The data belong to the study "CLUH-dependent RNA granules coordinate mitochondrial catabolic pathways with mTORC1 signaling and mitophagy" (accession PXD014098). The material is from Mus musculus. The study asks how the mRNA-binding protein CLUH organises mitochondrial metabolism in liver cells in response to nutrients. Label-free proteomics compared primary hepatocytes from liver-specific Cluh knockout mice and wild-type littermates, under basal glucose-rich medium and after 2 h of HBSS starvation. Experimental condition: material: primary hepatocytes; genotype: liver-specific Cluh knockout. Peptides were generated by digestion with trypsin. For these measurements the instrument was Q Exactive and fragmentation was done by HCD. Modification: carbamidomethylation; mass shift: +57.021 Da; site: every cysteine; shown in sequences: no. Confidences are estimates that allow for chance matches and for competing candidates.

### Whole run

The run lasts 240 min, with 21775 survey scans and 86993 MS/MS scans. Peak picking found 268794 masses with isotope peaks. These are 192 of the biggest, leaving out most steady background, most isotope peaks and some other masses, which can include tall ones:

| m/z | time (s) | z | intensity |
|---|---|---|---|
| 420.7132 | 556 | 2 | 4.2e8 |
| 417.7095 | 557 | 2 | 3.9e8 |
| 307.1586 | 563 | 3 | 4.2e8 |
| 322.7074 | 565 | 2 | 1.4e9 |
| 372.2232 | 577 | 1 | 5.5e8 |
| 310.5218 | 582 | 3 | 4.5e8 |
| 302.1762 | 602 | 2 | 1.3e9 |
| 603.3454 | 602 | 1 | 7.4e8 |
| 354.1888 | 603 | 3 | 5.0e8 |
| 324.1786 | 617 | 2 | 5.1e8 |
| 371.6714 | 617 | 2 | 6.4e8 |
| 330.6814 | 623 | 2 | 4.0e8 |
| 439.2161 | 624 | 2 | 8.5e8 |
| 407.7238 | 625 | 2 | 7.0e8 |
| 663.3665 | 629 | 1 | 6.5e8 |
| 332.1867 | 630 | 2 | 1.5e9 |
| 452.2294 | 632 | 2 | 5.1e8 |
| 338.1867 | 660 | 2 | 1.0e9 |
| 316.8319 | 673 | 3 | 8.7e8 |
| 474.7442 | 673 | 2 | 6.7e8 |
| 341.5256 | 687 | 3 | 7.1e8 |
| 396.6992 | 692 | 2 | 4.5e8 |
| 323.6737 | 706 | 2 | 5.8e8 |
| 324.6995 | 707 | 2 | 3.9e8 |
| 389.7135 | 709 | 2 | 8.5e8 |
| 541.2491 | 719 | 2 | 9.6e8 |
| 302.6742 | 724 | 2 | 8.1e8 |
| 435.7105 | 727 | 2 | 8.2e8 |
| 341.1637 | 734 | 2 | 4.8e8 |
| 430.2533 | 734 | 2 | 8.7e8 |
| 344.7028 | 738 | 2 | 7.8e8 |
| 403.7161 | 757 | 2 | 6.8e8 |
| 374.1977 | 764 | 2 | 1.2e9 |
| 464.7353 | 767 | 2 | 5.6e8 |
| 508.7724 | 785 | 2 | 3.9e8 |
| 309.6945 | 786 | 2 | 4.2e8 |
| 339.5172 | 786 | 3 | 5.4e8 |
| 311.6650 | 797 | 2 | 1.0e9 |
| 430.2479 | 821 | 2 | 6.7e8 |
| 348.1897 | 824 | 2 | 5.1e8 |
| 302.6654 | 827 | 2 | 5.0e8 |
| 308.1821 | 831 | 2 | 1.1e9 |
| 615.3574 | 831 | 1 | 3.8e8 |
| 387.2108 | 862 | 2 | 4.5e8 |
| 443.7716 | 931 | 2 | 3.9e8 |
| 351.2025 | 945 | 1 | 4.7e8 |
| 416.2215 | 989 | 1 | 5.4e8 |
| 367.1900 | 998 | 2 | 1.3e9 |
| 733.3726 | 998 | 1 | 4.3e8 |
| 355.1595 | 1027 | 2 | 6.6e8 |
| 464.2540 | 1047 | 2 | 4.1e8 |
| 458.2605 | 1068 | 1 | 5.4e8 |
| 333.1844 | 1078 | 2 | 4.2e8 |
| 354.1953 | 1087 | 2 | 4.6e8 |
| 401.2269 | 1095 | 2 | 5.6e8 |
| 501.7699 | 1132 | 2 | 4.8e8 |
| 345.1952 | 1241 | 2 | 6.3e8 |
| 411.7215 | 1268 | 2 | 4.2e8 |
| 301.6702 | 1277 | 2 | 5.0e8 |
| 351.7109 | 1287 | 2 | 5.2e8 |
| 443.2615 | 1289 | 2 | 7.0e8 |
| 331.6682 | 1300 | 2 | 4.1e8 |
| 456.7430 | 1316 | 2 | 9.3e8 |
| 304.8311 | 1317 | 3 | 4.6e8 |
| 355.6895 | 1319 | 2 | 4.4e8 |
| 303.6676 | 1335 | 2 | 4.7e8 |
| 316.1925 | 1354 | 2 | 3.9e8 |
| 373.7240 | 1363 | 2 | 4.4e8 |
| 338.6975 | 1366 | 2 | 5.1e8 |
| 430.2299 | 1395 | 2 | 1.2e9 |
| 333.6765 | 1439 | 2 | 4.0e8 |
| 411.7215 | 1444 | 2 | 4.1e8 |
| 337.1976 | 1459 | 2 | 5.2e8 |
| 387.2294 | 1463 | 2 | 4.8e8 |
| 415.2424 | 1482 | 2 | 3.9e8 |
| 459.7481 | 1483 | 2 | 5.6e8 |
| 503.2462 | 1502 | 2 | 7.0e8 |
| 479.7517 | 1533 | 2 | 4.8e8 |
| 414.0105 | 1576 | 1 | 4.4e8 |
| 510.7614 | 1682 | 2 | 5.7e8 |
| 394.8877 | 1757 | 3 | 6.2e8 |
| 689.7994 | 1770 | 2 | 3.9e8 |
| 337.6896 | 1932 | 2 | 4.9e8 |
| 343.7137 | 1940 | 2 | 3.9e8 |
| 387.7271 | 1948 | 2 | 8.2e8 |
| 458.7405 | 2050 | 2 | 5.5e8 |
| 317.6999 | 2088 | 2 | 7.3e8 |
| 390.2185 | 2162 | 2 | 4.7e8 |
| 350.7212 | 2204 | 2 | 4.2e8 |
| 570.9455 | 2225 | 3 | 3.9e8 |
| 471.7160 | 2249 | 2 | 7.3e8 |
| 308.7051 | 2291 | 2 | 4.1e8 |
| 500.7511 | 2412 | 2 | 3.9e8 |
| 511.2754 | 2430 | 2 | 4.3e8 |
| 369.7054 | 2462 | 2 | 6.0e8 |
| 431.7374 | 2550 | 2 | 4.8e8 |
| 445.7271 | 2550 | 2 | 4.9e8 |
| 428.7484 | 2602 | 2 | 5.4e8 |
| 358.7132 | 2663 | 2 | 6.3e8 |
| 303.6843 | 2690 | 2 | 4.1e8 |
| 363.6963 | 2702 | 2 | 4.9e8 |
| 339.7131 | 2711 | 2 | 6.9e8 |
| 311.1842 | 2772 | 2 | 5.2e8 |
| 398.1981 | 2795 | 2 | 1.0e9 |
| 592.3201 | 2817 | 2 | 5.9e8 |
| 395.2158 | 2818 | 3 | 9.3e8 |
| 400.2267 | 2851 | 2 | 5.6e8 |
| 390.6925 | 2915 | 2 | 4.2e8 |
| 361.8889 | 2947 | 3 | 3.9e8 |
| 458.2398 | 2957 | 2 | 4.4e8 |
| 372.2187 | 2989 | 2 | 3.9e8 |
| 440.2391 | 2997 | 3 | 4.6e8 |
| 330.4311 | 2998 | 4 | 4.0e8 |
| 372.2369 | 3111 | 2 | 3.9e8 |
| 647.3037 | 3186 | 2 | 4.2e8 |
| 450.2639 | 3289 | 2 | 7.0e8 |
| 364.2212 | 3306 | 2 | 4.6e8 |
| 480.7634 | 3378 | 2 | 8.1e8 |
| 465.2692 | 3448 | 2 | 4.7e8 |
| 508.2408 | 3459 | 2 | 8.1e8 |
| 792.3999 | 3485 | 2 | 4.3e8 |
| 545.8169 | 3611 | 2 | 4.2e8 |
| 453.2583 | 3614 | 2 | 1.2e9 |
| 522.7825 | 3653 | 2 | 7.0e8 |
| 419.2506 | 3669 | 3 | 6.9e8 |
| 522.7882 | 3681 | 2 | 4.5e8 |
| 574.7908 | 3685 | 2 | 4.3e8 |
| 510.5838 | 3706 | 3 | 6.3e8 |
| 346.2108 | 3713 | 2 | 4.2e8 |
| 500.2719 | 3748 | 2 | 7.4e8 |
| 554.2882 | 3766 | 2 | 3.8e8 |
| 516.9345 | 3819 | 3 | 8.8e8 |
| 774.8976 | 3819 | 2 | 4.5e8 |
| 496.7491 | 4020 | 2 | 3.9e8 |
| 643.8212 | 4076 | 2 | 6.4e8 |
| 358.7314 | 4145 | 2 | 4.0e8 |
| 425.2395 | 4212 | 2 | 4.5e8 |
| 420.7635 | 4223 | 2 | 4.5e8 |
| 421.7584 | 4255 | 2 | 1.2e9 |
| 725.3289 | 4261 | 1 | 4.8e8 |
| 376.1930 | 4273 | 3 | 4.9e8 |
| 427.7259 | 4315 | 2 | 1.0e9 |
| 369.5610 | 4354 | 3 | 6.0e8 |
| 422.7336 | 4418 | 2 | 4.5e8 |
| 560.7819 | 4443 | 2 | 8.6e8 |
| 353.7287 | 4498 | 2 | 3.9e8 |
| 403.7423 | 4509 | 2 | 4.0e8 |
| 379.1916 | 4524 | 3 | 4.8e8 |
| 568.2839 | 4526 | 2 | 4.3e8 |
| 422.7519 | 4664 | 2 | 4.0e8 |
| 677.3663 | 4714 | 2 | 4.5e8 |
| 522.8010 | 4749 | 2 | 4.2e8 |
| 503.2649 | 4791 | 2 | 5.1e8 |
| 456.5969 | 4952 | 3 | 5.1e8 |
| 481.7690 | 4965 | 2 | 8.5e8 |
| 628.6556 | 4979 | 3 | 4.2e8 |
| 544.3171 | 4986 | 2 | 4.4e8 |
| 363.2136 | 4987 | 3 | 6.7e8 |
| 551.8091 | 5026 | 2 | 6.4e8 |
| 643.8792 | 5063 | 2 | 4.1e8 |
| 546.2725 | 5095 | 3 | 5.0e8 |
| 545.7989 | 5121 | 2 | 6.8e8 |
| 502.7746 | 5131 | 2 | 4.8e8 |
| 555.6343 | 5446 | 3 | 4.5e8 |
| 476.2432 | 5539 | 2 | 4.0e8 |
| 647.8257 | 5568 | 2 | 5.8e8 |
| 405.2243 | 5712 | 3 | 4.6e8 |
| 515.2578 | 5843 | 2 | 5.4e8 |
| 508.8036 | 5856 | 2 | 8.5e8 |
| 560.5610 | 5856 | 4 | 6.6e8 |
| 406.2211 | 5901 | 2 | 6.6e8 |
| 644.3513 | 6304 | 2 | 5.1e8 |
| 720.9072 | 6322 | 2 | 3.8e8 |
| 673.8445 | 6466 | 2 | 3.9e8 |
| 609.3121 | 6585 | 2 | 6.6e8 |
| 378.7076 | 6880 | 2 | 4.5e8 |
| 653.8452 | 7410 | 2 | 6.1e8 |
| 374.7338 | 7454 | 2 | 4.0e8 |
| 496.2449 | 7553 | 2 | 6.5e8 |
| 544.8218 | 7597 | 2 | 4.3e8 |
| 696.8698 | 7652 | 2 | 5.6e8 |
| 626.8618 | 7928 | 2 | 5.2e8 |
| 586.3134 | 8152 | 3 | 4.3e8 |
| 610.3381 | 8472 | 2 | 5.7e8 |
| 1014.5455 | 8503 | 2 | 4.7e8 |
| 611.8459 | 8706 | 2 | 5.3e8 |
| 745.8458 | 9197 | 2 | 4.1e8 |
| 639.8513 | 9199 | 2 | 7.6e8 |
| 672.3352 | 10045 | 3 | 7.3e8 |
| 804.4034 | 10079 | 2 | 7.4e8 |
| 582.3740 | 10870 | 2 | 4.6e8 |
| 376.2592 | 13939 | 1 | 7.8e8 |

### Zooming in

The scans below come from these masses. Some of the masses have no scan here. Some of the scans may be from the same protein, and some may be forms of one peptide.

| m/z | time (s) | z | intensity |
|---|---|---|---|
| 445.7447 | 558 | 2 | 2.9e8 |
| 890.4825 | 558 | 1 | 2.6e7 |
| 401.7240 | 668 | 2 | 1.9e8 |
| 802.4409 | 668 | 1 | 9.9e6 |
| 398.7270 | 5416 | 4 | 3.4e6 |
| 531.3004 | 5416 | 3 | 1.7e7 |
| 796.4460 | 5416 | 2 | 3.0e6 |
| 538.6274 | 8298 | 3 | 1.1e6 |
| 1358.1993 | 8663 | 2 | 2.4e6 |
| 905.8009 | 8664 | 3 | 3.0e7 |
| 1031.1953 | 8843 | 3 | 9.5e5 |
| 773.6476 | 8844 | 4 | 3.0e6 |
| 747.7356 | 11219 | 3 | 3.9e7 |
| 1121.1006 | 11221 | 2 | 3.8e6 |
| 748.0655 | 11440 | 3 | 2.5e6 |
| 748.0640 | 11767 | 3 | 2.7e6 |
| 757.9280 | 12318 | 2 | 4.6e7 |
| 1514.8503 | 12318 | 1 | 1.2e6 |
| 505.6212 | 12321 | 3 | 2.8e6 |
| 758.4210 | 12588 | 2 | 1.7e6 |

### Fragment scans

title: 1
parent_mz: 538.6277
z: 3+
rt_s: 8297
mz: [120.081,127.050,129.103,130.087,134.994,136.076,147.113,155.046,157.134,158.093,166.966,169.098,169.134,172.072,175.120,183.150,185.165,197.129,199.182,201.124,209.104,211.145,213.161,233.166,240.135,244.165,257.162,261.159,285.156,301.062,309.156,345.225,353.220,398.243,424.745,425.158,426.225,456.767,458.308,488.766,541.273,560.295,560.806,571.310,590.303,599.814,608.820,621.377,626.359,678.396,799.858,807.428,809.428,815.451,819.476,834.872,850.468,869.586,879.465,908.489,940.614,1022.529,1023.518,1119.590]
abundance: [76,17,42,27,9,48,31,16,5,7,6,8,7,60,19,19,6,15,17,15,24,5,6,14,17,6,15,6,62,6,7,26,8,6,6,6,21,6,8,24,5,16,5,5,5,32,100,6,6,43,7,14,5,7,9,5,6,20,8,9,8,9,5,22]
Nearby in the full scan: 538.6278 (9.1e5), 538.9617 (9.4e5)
Peptide candidates:
- GNILPPNTEGYIGIR (0.99)
Protein: Acyl-coenzyme A synthetase ACSM1, mitochondrial (Acsm1, Q91VA0)
Annotation:
136.076 immonium Y
155.046 b2-NH3
158.093 y1-NH3
172.072 b2
175.120 y1
183.150 int(LP-CO)
211.145 int(LP)
257.162 a3
285.156 b3
309.156 int(PPN)
345.225 y3
398.243 b4
458.308 y4
560.295 y10^2
599.814 y11-H2O^2
608.820 y11^2
621.377 y5
678.396 y6
807.428 b8
908.489 y8
1022.529 y9
1119.590 y10

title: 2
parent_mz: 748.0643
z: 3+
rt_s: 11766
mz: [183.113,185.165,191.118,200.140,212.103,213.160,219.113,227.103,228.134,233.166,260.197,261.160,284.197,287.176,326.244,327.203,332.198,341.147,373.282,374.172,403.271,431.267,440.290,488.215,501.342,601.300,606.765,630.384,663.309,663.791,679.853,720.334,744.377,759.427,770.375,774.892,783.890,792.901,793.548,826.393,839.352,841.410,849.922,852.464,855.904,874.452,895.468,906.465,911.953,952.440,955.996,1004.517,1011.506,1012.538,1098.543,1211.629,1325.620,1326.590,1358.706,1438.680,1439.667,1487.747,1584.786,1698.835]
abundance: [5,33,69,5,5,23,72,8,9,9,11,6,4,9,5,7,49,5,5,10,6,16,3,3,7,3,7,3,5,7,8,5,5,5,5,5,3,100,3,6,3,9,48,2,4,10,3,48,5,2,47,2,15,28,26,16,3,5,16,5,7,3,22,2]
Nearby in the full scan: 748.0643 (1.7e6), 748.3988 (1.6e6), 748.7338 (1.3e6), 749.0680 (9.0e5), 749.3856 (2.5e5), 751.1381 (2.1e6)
Peptide candidates:
- AFIVLNPEFLSHDQ[+0.9840]EQLIK (0.99)
Protein: Acyl-coenzyme A synthetase ACSM1, mitochondrial (Acsm1, Q91VA0)
Annotation:
185.165 int(IV-CO)
191.118 a2
200.140 int(LN-CO)
212.103 int(NP)
213.160 int(IV)
219.113 b2
227.103 int(PE)
228.134 int(LN)
233.166 int(FI-CO)
260.197 y2
261.160 int(FI)
326.244 int(IVL)
327.203 int(VLN)
332.198 b3
341.147 int(NPE)
373.282 y3
374.172 int(PEF)
403.271 a4
431.267 b4
440.290 int(IVLN)
488.215 int(NPEF)
501.342 y4
630.384 y5
679.853 y11^2
744.377 y12^2
759.427 y6
783.890 y13-H2O^2
792.901 y13^2
841.410 y14-NH3^2
849.922 y14^2
874.452 y7
906.465 y15^2
955.996 y16^2
1011.506 y8
1012.538 y17^2
1098.543 y9
1211.629 y10
1358.706 y11
1487.747 y12
1584.786 y13
1698.835 y14

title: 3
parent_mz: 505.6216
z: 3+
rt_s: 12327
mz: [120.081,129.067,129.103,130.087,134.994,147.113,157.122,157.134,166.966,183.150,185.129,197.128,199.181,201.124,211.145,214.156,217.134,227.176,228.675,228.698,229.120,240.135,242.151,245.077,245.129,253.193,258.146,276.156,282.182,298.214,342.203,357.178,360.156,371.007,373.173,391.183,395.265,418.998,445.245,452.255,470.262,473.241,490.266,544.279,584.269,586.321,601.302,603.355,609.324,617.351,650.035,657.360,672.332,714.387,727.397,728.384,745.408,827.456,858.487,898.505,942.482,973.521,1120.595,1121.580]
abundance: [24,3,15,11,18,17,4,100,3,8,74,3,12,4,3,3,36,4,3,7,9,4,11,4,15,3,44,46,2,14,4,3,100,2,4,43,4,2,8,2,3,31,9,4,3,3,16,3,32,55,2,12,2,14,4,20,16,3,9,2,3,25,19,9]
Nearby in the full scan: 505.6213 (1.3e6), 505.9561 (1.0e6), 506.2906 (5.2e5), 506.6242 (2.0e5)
Peptide candidates:
- AILPFDLQIIDEK (0.99)
Protein: Acyl-coenzyme A synthetase ACSM1, mitochondrial (Acsm1, Q91VA0)
Annotation:
120.081 immonium F
129.103 y1-H2O
130.087 y1-NH3
147.113 y1
157.134 a2
183.150 int(LP-CO)
185.129 b2
199.181 int(IL-CO)
201.124 int(DL-CO)
211.145 int(LP)
214.156 int(LQ-CO)
217.134 int(PF-CO)
227.176 int(IL)
229.120 int(DL)
242.151 int(LQ)
245.077 int(DE)
245.129 int(PF)
258.146 y2-H2O
276.156 y2
298.214 b3
342.203 int(IID)
357.178 int(DLQ)
360.156 int(PFD)
373.173 y3-H2O
391.183 y3
395.265 b4
470.262 int(DLQI)
473.241 int(LPFD)
601.302 int(PFDLQ)
609.324 y10^2
617.351 y5
657.360 b6
714.387 int(PFDLQI)
727.397 y6-H2O
728.384 y6-NH3
745.408 y6
858.487 y7
898.505 b8
973.521 y8
1120.595 y9

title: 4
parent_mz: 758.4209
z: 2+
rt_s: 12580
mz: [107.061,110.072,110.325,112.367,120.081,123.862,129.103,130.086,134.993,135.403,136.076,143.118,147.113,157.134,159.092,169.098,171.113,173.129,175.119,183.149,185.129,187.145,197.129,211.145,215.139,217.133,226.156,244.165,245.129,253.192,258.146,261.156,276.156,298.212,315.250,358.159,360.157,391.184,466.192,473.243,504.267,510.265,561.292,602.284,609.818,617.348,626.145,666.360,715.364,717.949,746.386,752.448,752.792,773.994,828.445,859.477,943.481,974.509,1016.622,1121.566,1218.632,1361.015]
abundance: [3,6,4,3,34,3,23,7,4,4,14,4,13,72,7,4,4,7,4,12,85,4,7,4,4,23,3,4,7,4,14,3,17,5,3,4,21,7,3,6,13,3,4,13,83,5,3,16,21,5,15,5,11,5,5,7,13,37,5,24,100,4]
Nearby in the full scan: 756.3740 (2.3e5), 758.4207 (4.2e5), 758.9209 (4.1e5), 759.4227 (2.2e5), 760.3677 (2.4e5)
Compared with scan 3, this peptide measures about 0.98 Da heavier. Recurring here: that scan's b2, b3, y1, y2, y3 and y5. Moved by the same mass, divided by the ion's charge: that scan's y7 to 859.477, y8 to 974.509, y9 to 1121.566, y10^2 to 609.818.
Peptide candidates:
- AILPFDLQ[+0.9840]IIDEK (0.99)
Protein: Acyl-coenzyme A synthetase ACSM1, mitochondrial (Acsm1, Q91VA0)
Annotation:
120.081 immonium F
129.103 y1-H2O
130.086 y1-NH3
147.113 y1
157.134 a2
183.149 int(LP-CO)
185.129 b2
211.145 int(LP)
217.133 int(PF-CO)
245.129 int(PF)
258.146 y2-H2O
276.156 y2
298.212 b3
358.159 int(DLQ[+0.9840])
360.157 int(PFD)
391.184 y3
473.243 int(LPFD)
504.267 y4
561.292 y9^2
602.284 int(PFDLQ[+0.9840])
609.818 y10^2
617.348 y5
666.360 y11^2
715.364 int(PFDLQ[+0.9840]I)
859.477 y7
974.509 y8
1121.566 y9
1218.632 y10

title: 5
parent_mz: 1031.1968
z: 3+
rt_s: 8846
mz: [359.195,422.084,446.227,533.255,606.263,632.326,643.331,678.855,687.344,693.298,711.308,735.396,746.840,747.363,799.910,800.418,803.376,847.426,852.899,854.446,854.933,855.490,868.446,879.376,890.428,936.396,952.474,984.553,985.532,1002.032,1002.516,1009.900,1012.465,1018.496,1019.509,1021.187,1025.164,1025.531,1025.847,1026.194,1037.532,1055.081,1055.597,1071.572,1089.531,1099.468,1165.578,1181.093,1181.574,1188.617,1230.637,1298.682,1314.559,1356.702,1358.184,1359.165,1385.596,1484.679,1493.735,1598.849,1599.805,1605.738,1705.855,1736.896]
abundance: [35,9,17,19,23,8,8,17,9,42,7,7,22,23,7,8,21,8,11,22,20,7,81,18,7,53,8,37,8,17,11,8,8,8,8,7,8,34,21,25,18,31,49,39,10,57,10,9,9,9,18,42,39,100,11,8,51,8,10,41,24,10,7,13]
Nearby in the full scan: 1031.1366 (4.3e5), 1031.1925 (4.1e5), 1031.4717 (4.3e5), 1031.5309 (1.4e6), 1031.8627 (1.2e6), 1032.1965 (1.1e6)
Peptide candidates:
- GYRIGPVEVENALAEHPAVAESAVVSSPDK (0.90)
Protein: Acyl-coenzyme A synthetase ACSM1, mitochondrial (Acsm1, Q91VA0)
Annotation:
359.195 y3
446.227 y4
533.255 y5
632.326 y6
643.331 b12^2
678.855 y14^2
735.396 b14^2
799.910 b15^2
800.418 b15^2 13C
803.376 y16-NH3^2
847.426 y17^2
854.446 b8-H2O
868.446 b16^2
952.474 b18^2
1002.032 b19^2
1018.496 y10
1019.509 y10 13C
1025.531 precursor-NH3^3
1037.532 b20^2
1089.531 y11
1181.093 b23^2
1188.617 y12
1230.637 b24^2
1356.702 y14
1358.184 y27^2
1493.735 y15
1598.849 b15

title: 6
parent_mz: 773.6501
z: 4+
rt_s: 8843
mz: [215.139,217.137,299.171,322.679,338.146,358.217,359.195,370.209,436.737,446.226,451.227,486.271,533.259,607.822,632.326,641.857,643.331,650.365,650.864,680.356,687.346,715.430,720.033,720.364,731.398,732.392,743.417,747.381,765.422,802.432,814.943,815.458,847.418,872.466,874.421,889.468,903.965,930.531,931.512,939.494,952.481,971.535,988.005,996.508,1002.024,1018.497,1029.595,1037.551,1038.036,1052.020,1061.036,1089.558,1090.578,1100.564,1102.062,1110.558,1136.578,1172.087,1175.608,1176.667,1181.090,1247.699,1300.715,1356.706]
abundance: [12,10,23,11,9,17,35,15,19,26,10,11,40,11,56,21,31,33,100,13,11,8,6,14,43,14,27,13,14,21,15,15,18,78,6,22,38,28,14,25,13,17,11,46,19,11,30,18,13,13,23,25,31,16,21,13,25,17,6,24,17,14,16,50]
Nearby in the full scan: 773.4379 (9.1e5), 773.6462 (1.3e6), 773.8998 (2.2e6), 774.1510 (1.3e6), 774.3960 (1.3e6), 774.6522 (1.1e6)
The same neutral mass as scan 5, at another charge and at about the same time. The peaks in common include that scan's b23^2, y3, y4, y5, y6, y10, y14 and y17^2.
Peptide candidates:
- GYRIGPVEVENALAEHPAVAESAVVSSPDK (0.99)
Protein: Acyl-coenzyme A synthetase ACSM1, mitochondrial (Acsm1, Q91VA0)
Annotation:
299.171 int(NAL)
322.679 b6^2
338.146 int(AEH)
359.195 y3
370.209 int(NALA)
436.737 b8^2
446.226 y4
486.271 b9^2
533.259 y5
607.822 b11^2
632.326 y6
643.331 b12^2
715.430 a7
731.398 y7
743.417 b7
747.381 y15^2
802.432 y8
847.418 y17^2
872.466 b8
889.468 y9
903.965 y18^2
939.494 y19^2
952.481 b18^2
971.535 b9
988.005 y20-NH3^2
996.508 y20^2
1002.024 b19^2
1018.497 y10
1037.551 b20^2
1052.020 y21-H2O^2
1061.036 y21^2
1089.558 y11
1100.564 b10
1102.062 b21^2
1110.558 y22^2
1136.578 b22-H2O^2
1172.087 b23-H2O^2
1181.090 b23^2
1356.706 y14

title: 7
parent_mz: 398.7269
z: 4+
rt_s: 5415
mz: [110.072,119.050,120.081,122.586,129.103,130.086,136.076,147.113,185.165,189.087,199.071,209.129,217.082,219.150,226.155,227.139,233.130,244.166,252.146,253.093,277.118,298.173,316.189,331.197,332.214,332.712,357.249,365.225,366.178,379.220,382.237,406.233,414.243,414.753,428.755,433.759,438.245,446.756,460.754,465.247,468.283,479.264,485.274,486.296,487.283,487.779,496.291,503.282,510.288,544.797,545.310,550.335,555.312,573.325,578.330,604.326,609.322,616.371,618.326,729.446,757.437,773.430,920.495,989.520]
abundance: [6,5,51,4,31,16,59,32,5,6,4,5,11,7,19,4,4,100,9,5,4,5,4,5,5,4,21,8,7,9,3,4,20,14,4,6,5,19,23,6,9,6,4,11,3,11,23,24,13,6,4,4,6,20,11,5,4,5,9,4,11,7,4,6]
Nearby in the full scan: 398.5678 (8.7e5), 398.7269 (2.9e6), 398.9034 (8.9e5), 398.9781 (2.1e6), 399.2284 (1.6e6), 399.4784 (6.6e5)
Peptide candidates:
- YPRKVEFVSELPK (0.99)
Protein: Acyl-coenzyme A synthetase ACSM1, mitochondrial (Acsm1, Q91VA0)
Annotation:
120.081 immonium F
122.586 y2^2
129.103 y1-H2O
130.086 y1-NH3
136.076 immonium Y
147.113 y1
189.087 int(SE-CO)
199.071 int(SE-H2O)
217.082 int(SE)
226.155 y2-H2O
227.139 y2-NH3
233.130 a2
244.166 y2
277.118 int(EF)
357.249 y3
460.754 b7^2
468.283 y4-H2O
486.296 y4
510.288 b8^2
544.797 b9-H2O^2
555.312 y5-H2O
573.325 y5
609.322 b10-H2O^2
618.326 b10^2
757.437 int(PRKVEF)
773.430 b6
920.495 b7
Another precursor seems to contribute: VLDHLIPGTTK [z=3] - b4 465.247, y5 503.282, b5 578.330, y6 616.371

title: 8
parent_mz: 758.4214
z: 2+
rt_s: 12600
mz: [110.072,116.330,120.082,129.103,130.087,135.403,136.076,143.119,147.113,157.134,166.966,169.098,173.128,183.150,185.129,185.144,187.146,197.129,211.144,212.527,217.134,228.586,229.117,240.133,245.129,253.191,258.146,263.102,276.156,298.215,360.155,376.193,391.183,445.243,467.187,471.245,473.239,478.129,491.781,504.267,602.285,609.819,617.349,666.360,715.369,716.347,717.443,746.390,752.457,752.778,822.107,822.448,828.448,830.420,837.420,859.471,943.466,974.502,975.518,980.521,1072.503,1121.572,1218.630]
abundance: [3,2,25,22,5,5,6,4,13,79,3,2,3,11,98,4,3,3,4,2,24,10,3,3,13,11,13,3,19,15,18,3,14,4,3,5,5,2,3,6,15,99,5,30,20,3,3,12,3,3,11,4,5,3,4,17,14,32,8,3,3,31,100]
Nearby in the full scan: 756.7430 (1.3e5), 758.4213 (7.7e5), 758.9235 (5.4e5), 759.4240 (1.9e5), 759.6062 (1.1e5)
Same precursor as scan 4 and at about the same time. The peaks in common include that scan's y4, y5, y7, y8, y9, y10, y10^2 and y11^2.
Peptide candidates:
- AILPFDLQ[+0.9840]IIDEK (0.99)
Protein: Acyl-coenzyme A synthetase ACSM1, mitochondrial (Acsm1, Q91VA0)
Annotation:
120.082 immonium F
129.103 y1-H2O
130.087 y1-NH3
147.113 y1
157.134 a2
183.150 int(LP-CO)
185.129 b2
211.144 int(LP)
217.134 int(PF-CO)
229.117 int(DL)
245.129 int(PF)
258.146 y2-H2O
263.102 int(FD)
276.156 y2
298.215 b3
360.155 int(PFD)
391.183 y3
471.245 int(DLQ[+0.9840]I)
473.239 int(LPFD)
504.267 y4
602.285 int(PFDLQ[+0.9840])
609.819 y10^2
617.349 y5
666.360 y11^2
715.369 int(PFDLQ[+0.9840]I)
746.390 y6
859.471 y7
974.502 y8
1121.572 y9
1218.630 y10

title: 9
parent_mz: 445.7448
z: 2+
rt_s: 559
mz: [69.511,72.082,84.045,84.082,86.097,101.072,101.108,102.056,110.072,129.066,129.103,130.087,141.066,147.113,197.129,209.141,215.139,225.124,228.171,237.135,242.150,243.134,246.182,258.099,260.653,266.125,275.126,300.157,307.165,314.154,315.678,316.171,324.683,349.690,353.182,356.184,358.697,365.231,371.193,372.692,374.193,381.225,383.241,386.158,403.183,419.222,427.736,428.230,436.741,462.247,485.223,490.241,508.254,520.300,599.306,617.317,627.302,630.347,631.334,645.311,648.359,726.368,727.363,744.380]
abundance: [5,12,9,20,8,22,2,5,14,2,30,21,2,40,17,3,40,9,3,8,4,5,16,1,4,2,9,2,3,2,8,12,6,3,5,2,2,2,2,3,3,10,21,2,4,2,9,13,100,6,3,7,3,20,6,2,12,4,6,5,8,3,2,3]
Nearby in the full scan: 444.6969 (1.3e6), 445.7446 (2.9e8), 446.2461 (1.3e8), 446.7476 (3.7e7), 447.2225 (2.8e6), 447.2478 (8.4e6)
Peptide candidates:
- ELQHHVK (0.99)
Protein: Acyl-coenzyme A synthetase ACSM1, mitochondrial (Acsm1, Q91VA0)
Annotation:
72.082 immonium V
84.045 immonium E-H2O
84.082 immonium K-NH3
86.097 immonium L/I
101.072 immonium Q
101.108 immonium K
102.056 a1
110.072 immonium H
129.103 y1-H2O
130.087 y1-NH3
147.113 y1
209.141 int(HV-CO)
215.139 a2
225.124 b2-H2O
228.171 y2-H2O
237.135 int(HV)
242.150 int(LQ)
243.134 b2
246.182 y2
260.653 y4^2
266.125 int(QH)
275.126 int(HH)
314.154 b5-H2O^2
316.171 y5-NH3^2
324.683 y5^2
353.182 b3-H2O
365.231 y3-H2O
371.193 b3
372.692 b6^2
374.193 int(HHV)
381.225 y6^2
383.241 y3
403.183 int(QHH)
436.741 precursor-H2O^2
490.241 b4-H2O
508.254 b4
520.300 y4
617.317 a5
627.302 b5-H2O
631.334 y5-NH3
645.311 b5
648.359 y5
726.368 b6-H2O
744.380 b6

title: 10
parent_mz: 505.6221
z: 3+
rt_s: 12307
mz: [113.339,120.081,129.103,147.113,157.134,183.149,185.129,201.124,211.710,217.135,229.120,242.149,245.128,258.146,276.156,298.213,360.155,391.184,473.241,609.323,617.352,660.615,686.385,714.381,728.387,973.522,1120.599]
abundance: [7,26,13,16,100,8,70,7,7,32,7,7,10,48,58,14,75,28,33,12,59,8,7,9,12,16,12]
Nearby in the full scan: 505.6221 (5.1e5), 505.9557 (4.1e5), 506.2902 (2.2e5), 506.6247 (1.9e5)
The same precursor as scan 3 and at about the same time. The peaks in common include scan 3's b3, y1, y2, y3, y5, y8, y9 and y10^2.
Peptide candidates:
- AILPFDLQIIDEK (0.99)
Protein: Acyl-coenzyme A synthetase ACSM1, mitochondrial (Acsm1, Q91VA0)
Annotation:
120.081 immonium F
129.103 y1-H2O
147.113 y1
157.134 a2
185.129 b2
201.124 int(DL-CO)
217.135 int(PF-CO)
229.120 int(DL)
242.149 int(LQ)
245.128 int(PF)
258.146 y2-H2O
276.156 y2
298.213 b3
360.155 int(PFD)
391.184 y3
473.241 int(LPFD)
609.323 y10^2
617.352 y5
714.381 int(PFDLQI)
728.387 y6-NH3
973.522 y8
1120.599 y9

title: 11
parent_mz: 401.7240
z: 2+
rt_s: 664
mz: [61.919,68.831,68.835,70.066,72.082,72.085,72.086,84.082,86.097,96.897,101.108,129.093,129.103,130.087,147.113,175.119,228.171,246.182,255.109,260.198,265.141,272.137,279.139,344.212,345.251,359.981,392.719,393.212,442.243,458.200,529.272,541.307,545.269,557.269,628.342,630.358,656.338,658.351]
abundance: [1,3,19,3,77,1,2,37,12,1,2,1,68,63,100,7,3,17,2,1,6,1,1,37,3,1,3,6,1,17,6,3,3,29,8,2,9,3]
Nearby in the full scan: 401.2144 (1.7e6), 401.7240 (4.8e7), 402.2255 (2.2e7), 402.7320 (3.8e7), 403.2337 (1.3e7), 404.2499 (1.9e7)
Peptide candidates:
- DRGEVVK (0.98)
Protein: Acyl-coenzyme A synthetase ACSM1, mitochondrial (Acsm1, Q91VA0)
Annotation:
72.082 immonium V
84.082 immonium K-NH3
101.108 immonium K
129.103 y1-H2O
130.087 y1-NH3
147.113 y1
228.171 y2-H2O
246.182 y2
255.109 b2-NH3
272.137 b2
279.139 b5^2
344.212 y6^2
345.251 y3
392.719 precursor-H2O^2
393.212 precursor-NH3^2
442.243 int(RGEV)
458.200 b4
529.272 a5
557.269 b5
628.342 a6
656.338 b6

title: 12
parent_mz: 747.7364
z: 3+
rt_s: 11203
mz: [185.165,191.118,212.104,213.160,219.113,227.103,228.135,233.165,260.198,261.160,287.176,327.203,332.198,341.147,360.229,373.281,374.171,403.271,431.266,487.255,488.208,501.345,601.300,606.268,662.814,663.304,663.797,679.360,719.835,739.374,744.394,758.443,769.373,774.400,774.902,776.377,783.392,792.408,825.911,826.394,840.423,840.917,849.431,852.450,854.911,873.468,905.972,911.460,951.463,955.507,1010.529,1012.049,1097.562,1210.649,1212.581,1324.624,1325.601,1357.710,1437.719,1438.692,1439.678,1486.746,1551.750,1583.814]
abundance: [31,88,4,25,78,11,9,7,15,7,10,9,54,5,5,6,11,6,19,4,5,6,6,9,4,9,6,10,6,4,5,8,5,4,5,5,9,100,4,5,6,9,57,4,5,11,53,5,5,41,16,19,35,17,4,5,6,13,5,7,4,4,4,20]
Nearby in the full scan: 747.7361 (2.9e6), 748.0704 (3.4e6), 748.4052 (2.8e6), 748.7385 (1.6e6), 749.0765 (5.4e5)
Against scan 2, this peptide measures about 0.98 Da lighter. The peaks in common include scan 2's b2, b3, b4, y2, y3 and y4. Shifted by that mass: scan 2's y6 to 758.443, y7 to 873.468, y8 to 1010.529, y9 to 1097.562, y10 to 1210.649.
Peptide candidates:
- AFIVLNPEFLSHDQEQLIK (0.99)
Protein: Acyl-coenzyme A synthetase ACSM1, mitochondrial (Acsm1, Q91VA0)
Annotation:
185.165 int(IV-CO)
191.118 a2
212.104 int(NP)
213.160 int(IV)
219.113 b2
227.103 int(PE)
228.135 int(LN)
233.165 int(FI-CO)
260.198 y2
261.160 int(FI)
327.203 int(VLN)
332.198 b3
341.147 int(NPE)
360.229 int(FIV)
373.281 y3
374.171 int(PEF)
403.271 a4
431.266 b4
487.255 int(PEFL)
501.345 y4
679.360 y11^2
758.443 y6
792.408 y13^2
840.423 y14-H2O^2
840.917 y14-NH3^2
849.431 y14^2
873.468 y7
905.972 y15^2
955.507 y16^2
1010.529 y8
1012.049 y17^2
1097.562 y9
1210.649 y10
1357.710 y11
1486.746 y12
1583.814 y13

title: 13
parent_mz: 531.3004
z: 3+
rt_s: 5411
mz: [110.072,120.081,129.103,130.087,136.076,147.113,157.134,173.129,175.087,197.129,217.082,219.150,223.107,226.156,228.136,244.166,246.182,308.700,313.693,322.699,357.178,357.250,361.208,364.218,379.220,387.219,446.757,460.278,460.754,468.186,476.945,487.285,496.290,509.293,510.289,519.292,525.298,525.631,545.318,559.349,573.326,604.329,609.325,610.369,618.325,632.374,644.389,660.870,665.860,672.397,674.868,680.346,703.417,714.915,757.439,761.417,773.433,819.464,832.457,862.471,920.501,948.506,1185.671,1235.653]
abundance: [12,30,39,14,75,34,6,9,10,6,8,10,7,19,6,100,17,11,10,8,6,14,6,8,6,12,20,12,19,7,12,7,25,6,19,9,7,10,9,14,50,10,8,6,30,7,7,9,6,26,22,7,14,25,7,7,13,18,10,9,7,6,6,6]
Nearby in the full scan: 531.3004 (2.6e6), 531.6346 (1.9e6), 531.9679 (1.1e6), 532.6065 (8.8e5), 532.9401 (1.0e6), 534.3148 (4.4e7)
The same neutral mass as scan 7, at another charge and at about the same time. Shared peaks include scan 7's b7, b7^2, b8^2, b10^2, y1, y2, y3 and y5.
Peptide candidates:
- YPRKVEFVSELPK (0.99)
Protein: Acyl-coenzyme A synthetase ACSM1, mitochondrial (Acsm1, Q91VA0)
Annotation:
120.081 immonium F
129.103 y1-H2O
130.087 y1-NH3
136.076 immonium Y
147.113 y1
217.082 int(SE)
226.156 y2-H2O
244.166 y2
313.693 b5-H2O^2
322.699 b5^2
357.250 y3
387.219 b6^2
460.754 b7^2
476.945 y12^3
510.289 b8^2
525.298 precursor-H2O^3
525.631 precursor-NH3^3
545.318 b4
573.326 y5
609.325 b10-H2O^2
610.369 int(PRKVE)
618.325 b10^2
644.389 b5
665.860 b11-H2O^2
672.397 y6
674.868 b11^2
714.915 y12^2
757.439 int(PRKVEF)
773.433 b6
819.464 y7
920.501 b7
948.506 y8
1235.653 b10

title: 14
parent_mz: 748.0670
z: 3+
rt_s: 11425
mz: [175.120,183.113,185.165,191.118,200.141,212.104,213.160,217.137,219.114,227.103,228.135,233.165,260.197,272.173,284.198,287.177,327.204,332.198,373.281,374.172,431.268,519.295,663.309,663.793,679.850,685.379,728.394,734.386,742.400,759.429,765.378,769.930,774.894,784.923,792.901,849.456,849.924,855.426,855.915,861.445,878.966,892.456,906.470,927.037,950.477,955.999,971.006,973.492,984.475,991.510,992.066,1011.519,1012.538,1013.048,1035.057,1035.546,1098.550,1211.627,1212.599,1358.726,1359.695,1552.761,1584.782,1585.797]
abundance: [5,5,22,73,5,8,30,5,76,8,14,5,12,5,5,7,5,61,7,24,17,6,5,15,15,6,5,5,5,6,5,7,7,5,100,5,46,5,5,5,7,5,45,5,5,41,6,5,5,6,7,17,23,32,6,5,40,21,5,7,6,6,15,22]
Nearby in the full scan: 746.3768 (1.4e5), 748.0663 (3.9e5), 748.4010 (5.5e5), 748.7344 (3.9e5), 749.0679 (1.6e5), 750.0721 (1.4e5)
The same precursor as scan 2, but 6 min earlier. A modification may sit on another residue here, which would move the fragments between the two sites. Shared peaks include scan 2's y10, y11^2, y13, y13^2, y14^2, y15^2, y16^2 and y17^2.
Peptide candidates:
- AFIVLNPEFLSHDQEQ[+0.9840]LIK (0.75)
- AFIVLNPEFLSHDQ[+0.9840]EQLIK (0.20)
The peaks do not settle the modification site.
Protein: Acyl-coenzyme A synthetase ACSM1, mitochondrial (Acsm1, Q91VA0)
Annotation, taking the likeliest candidate:
185.165 int(IV-CO)
191.118 a2
200.141 int(LN-CO)
212.104 int(NP)
213.160 int(IV)
219.114 b2
227.103 int(PE)
228.135 int(LN)
260.197 y2
327.204 int(VLN)
332.198 b3
373.281 y3
374.172 int(PEF)
431.268 b4
679.850 y11^2
742.400 precursor-NH3^3
759.429 y6
792.901 y13^2
849.924 y14^2
906.470 y15^2
955.999 y16^2
1011.519 y8
1012.538 y17^2
1013.048 y17^2 13C
1098.550 y9
1211.627 y10
1584.782 y13
1585.797 y13 13C

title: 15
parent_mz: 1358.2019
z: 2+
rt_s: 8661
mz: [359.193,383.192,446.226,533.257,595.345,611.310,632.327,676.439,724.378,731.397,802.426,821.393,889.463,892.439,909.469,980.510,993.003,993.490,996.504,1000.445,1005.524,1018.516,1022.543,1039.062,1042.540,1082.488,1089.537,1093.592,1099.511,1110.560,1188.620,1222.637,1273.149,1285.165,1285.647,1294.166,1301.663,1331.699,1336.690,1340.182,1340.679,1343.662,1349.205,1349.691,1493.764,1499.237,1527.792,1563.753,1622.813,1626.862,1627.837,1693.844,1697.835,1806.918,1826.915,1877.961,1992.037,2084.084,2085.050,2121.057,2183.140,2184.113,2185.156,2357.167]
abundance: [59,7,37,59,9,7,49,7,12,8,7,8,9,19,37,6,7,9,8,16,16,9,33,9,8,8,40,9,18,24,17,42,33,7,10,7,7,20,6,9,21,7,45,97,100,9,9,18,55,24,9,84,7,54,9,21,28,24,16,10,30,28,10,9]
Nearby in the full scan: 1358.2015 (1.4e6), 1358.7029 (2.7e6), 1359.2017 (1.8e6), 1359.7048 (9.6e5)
Relative to scan 5, this peptide measures about 376.18 Da lighter. The peaks in common include that scan's y3, y4, y5, y6, y10, y11, y12 and y15. Moved by the same mass, divided by the ion's charge: scan 5's b23^2 to 993.003 (b20^2 here), b24^2 to 1042.540 (b21^2 here).
Peptide candidates:
- IGPVEVENALAEHPAVAESAVVSSPDK (0.98)
Protein: Acyl-coenzyme A synthetase ACSM1, mitochondrial (Acsm1, Q91VA0)
Annotation:
359.193 y3
383.192 int(GPVE)
446.226 y4
533.257 y5
595.345 b6
632.327 y6
724.378 b7
731.397 y7
802.426 y8
821.393 b8-NH3
889.463 y9
892.439 b9-NH3
909.469 b9
993.003 b20^2
996.504 y20^2
1005.524 b10-NH3
1018.516 y10
1022.543 b10
1042.540 b21^2
1089.537 y11
1093.592 b11
1110.560 y22^2
1188.620 y12
1222.637 b12
1273.149 y25^2
1285.165 b26^2
1301.663 y26^2
1349.205 precursor-H2O^2
1349.691 precursor-NH3^2
1493.764 y15
1527.792 b15
1622.813 y16
1626.862 b16
1693.844 y17
1806.918 y18
1826.915 b18
1877.961 y19
1992.037 y20
2084.084 b21
2121.057 y21
2183.140 b22
2357.167 b24

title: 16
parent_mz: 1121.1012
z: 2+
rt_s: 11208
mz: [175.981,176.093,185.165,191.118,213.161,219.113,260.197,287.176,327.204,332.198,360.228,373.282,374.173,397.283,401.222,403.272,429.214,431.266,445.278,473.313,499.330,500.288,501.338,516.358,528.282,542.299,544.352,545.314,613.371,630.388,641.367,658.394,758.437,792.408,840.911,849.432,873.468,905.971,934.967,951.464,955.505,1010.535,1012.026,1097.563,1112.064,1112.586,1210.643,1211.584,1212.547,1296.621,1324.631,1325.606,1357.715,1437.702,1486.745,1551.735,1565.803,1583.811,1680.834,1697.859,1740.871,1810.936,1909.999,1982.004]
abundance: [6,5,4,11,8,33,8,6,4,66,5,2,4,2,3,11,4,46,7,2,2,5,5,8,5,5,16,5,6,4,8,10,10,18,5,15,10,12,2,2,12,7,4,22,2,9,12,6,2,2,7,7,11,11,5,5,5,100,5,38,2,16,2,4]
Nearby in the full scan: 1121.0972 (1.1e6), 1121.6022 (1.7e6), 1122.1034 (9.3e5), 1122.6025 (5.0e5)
Same neutral mass as scan 12, in a different charge state and at about the same time. Recurring here: scan 12's y10, y11, y12, y13, y13^2, y14^2, y15^2 and y16^2.
Peptide candidates:
- AFIVLNPEFLSHDQEQLIK (0.99)
Protein: Acyl-coenzyme A synthetase ACSM1, mitochondrial (Acsm1, Q91VA0)
Annotation:
185.165 int(IV-CO)
191.118 a2
213.161 int(IV)
219.113 b2
260.197 y2
327.204 int(VLN)
332.198 b3
360.228 int(FIV)
373.282 y3
374.173 int(PEF)
403.272 a4
431.266 b4
473.313 int(FIVL)
501.338 y4
516.358 a5
544.352 b5
630.388 y5
641.367 b6-NH3
658.394 b6
758.437 y6
792.408 y13^2
840.911 y14-NH3^2
849.432 y14^2
873.468 y7
905.971 y15^2
934.967 b16^2
955.505 y16^2
1010.535 y8
1097.563 y9
1112.586 precursor-NH3^2
1210.643 y10
1357.715 y11
1486.745 y12
1565.803 y13-H2O
1583.811 y13
1680.834 y14-NH3
1697.859 y14
1740.871 b15
1810.936 y15
1909.999 y16
1982.004 b17

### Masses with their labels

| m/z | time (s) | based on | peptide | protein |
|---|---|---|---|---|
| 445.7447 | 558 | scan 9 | ELQHHVK | Acsm1 |
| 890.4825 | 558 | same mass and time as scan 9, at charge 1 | ELQHHVK | Acsm1 |
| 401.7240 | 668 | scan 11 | DRGEVVK | Acsm1 |
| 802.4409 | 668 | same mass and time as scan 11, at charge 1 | DRGEVVK | Acsm1 |
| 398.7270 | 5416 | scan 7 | YPRKVEFVSELPK | Acsm1 |
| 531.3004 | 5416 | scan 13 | YPRKVEFVSELPK | Acsm1 |
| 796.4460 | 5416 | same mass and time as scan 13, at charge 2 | YPRKVEFVSELPK | Acsm1 |
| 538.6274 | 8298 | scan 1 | GNILPPNTEGYIGIR | Acsm1 |
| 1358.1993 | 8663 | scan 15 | IGPVEVENALAEHPAVAESAVVSSPDK | Acsm1 |
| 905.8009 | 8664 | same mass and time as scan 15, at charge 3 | IGPVEVENALAEHPAVAESAVVSSPDK | Acsm1 |
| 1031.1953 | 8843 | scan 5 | GYRIGPVEVENALAEHPAVAESAVVSSPDK | Acsm1 |
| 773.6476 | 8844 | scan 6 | GYRIGPVEVENALAEHPAVAESAVVSSPDK | Acsm1 |
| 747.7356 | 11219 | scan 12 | AFIVLNPEFLSHDQEQLIK | Acsm1 |
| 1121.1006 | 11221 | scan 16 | AFIVLNPEFLSHDQEQLIK | Acsm1 |
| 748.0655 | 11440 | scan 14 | AFIVLNPEFLSHDQEQ[+0.9840]LIK (site uncertain) | Acsm1 |
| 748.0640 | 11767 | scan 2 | AFIVLNPEFLSHDQ[+0.9840]EQLIK | Acsm1 |
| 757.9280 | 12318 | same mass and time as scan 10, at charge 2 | AILPFDLQIIDEK | Acsm1 |
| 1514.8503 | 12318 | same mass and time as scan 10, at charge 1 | AILPFDLQIIDEK | Acsm1 |
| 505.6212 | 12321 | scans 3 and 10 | AILPFDLQIIDEK | Acsm1 |
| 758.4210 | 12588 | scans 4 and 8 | AILPFDLQ[+0.9840]IIDEK | Acsm1 |

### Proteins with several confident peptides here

- Scans 1, 2, 3, 4, 5, 6, 7, 8, 9, 10, 11, 12, 13, 14, 15 and 16: 8 peptides of Acyl-coenzyme A synthetase ACSM1, mitochondrial (Acsm1, Q91VA0). These scans cover residues 388-415, 472-534 and 542-554 of its 573 residues.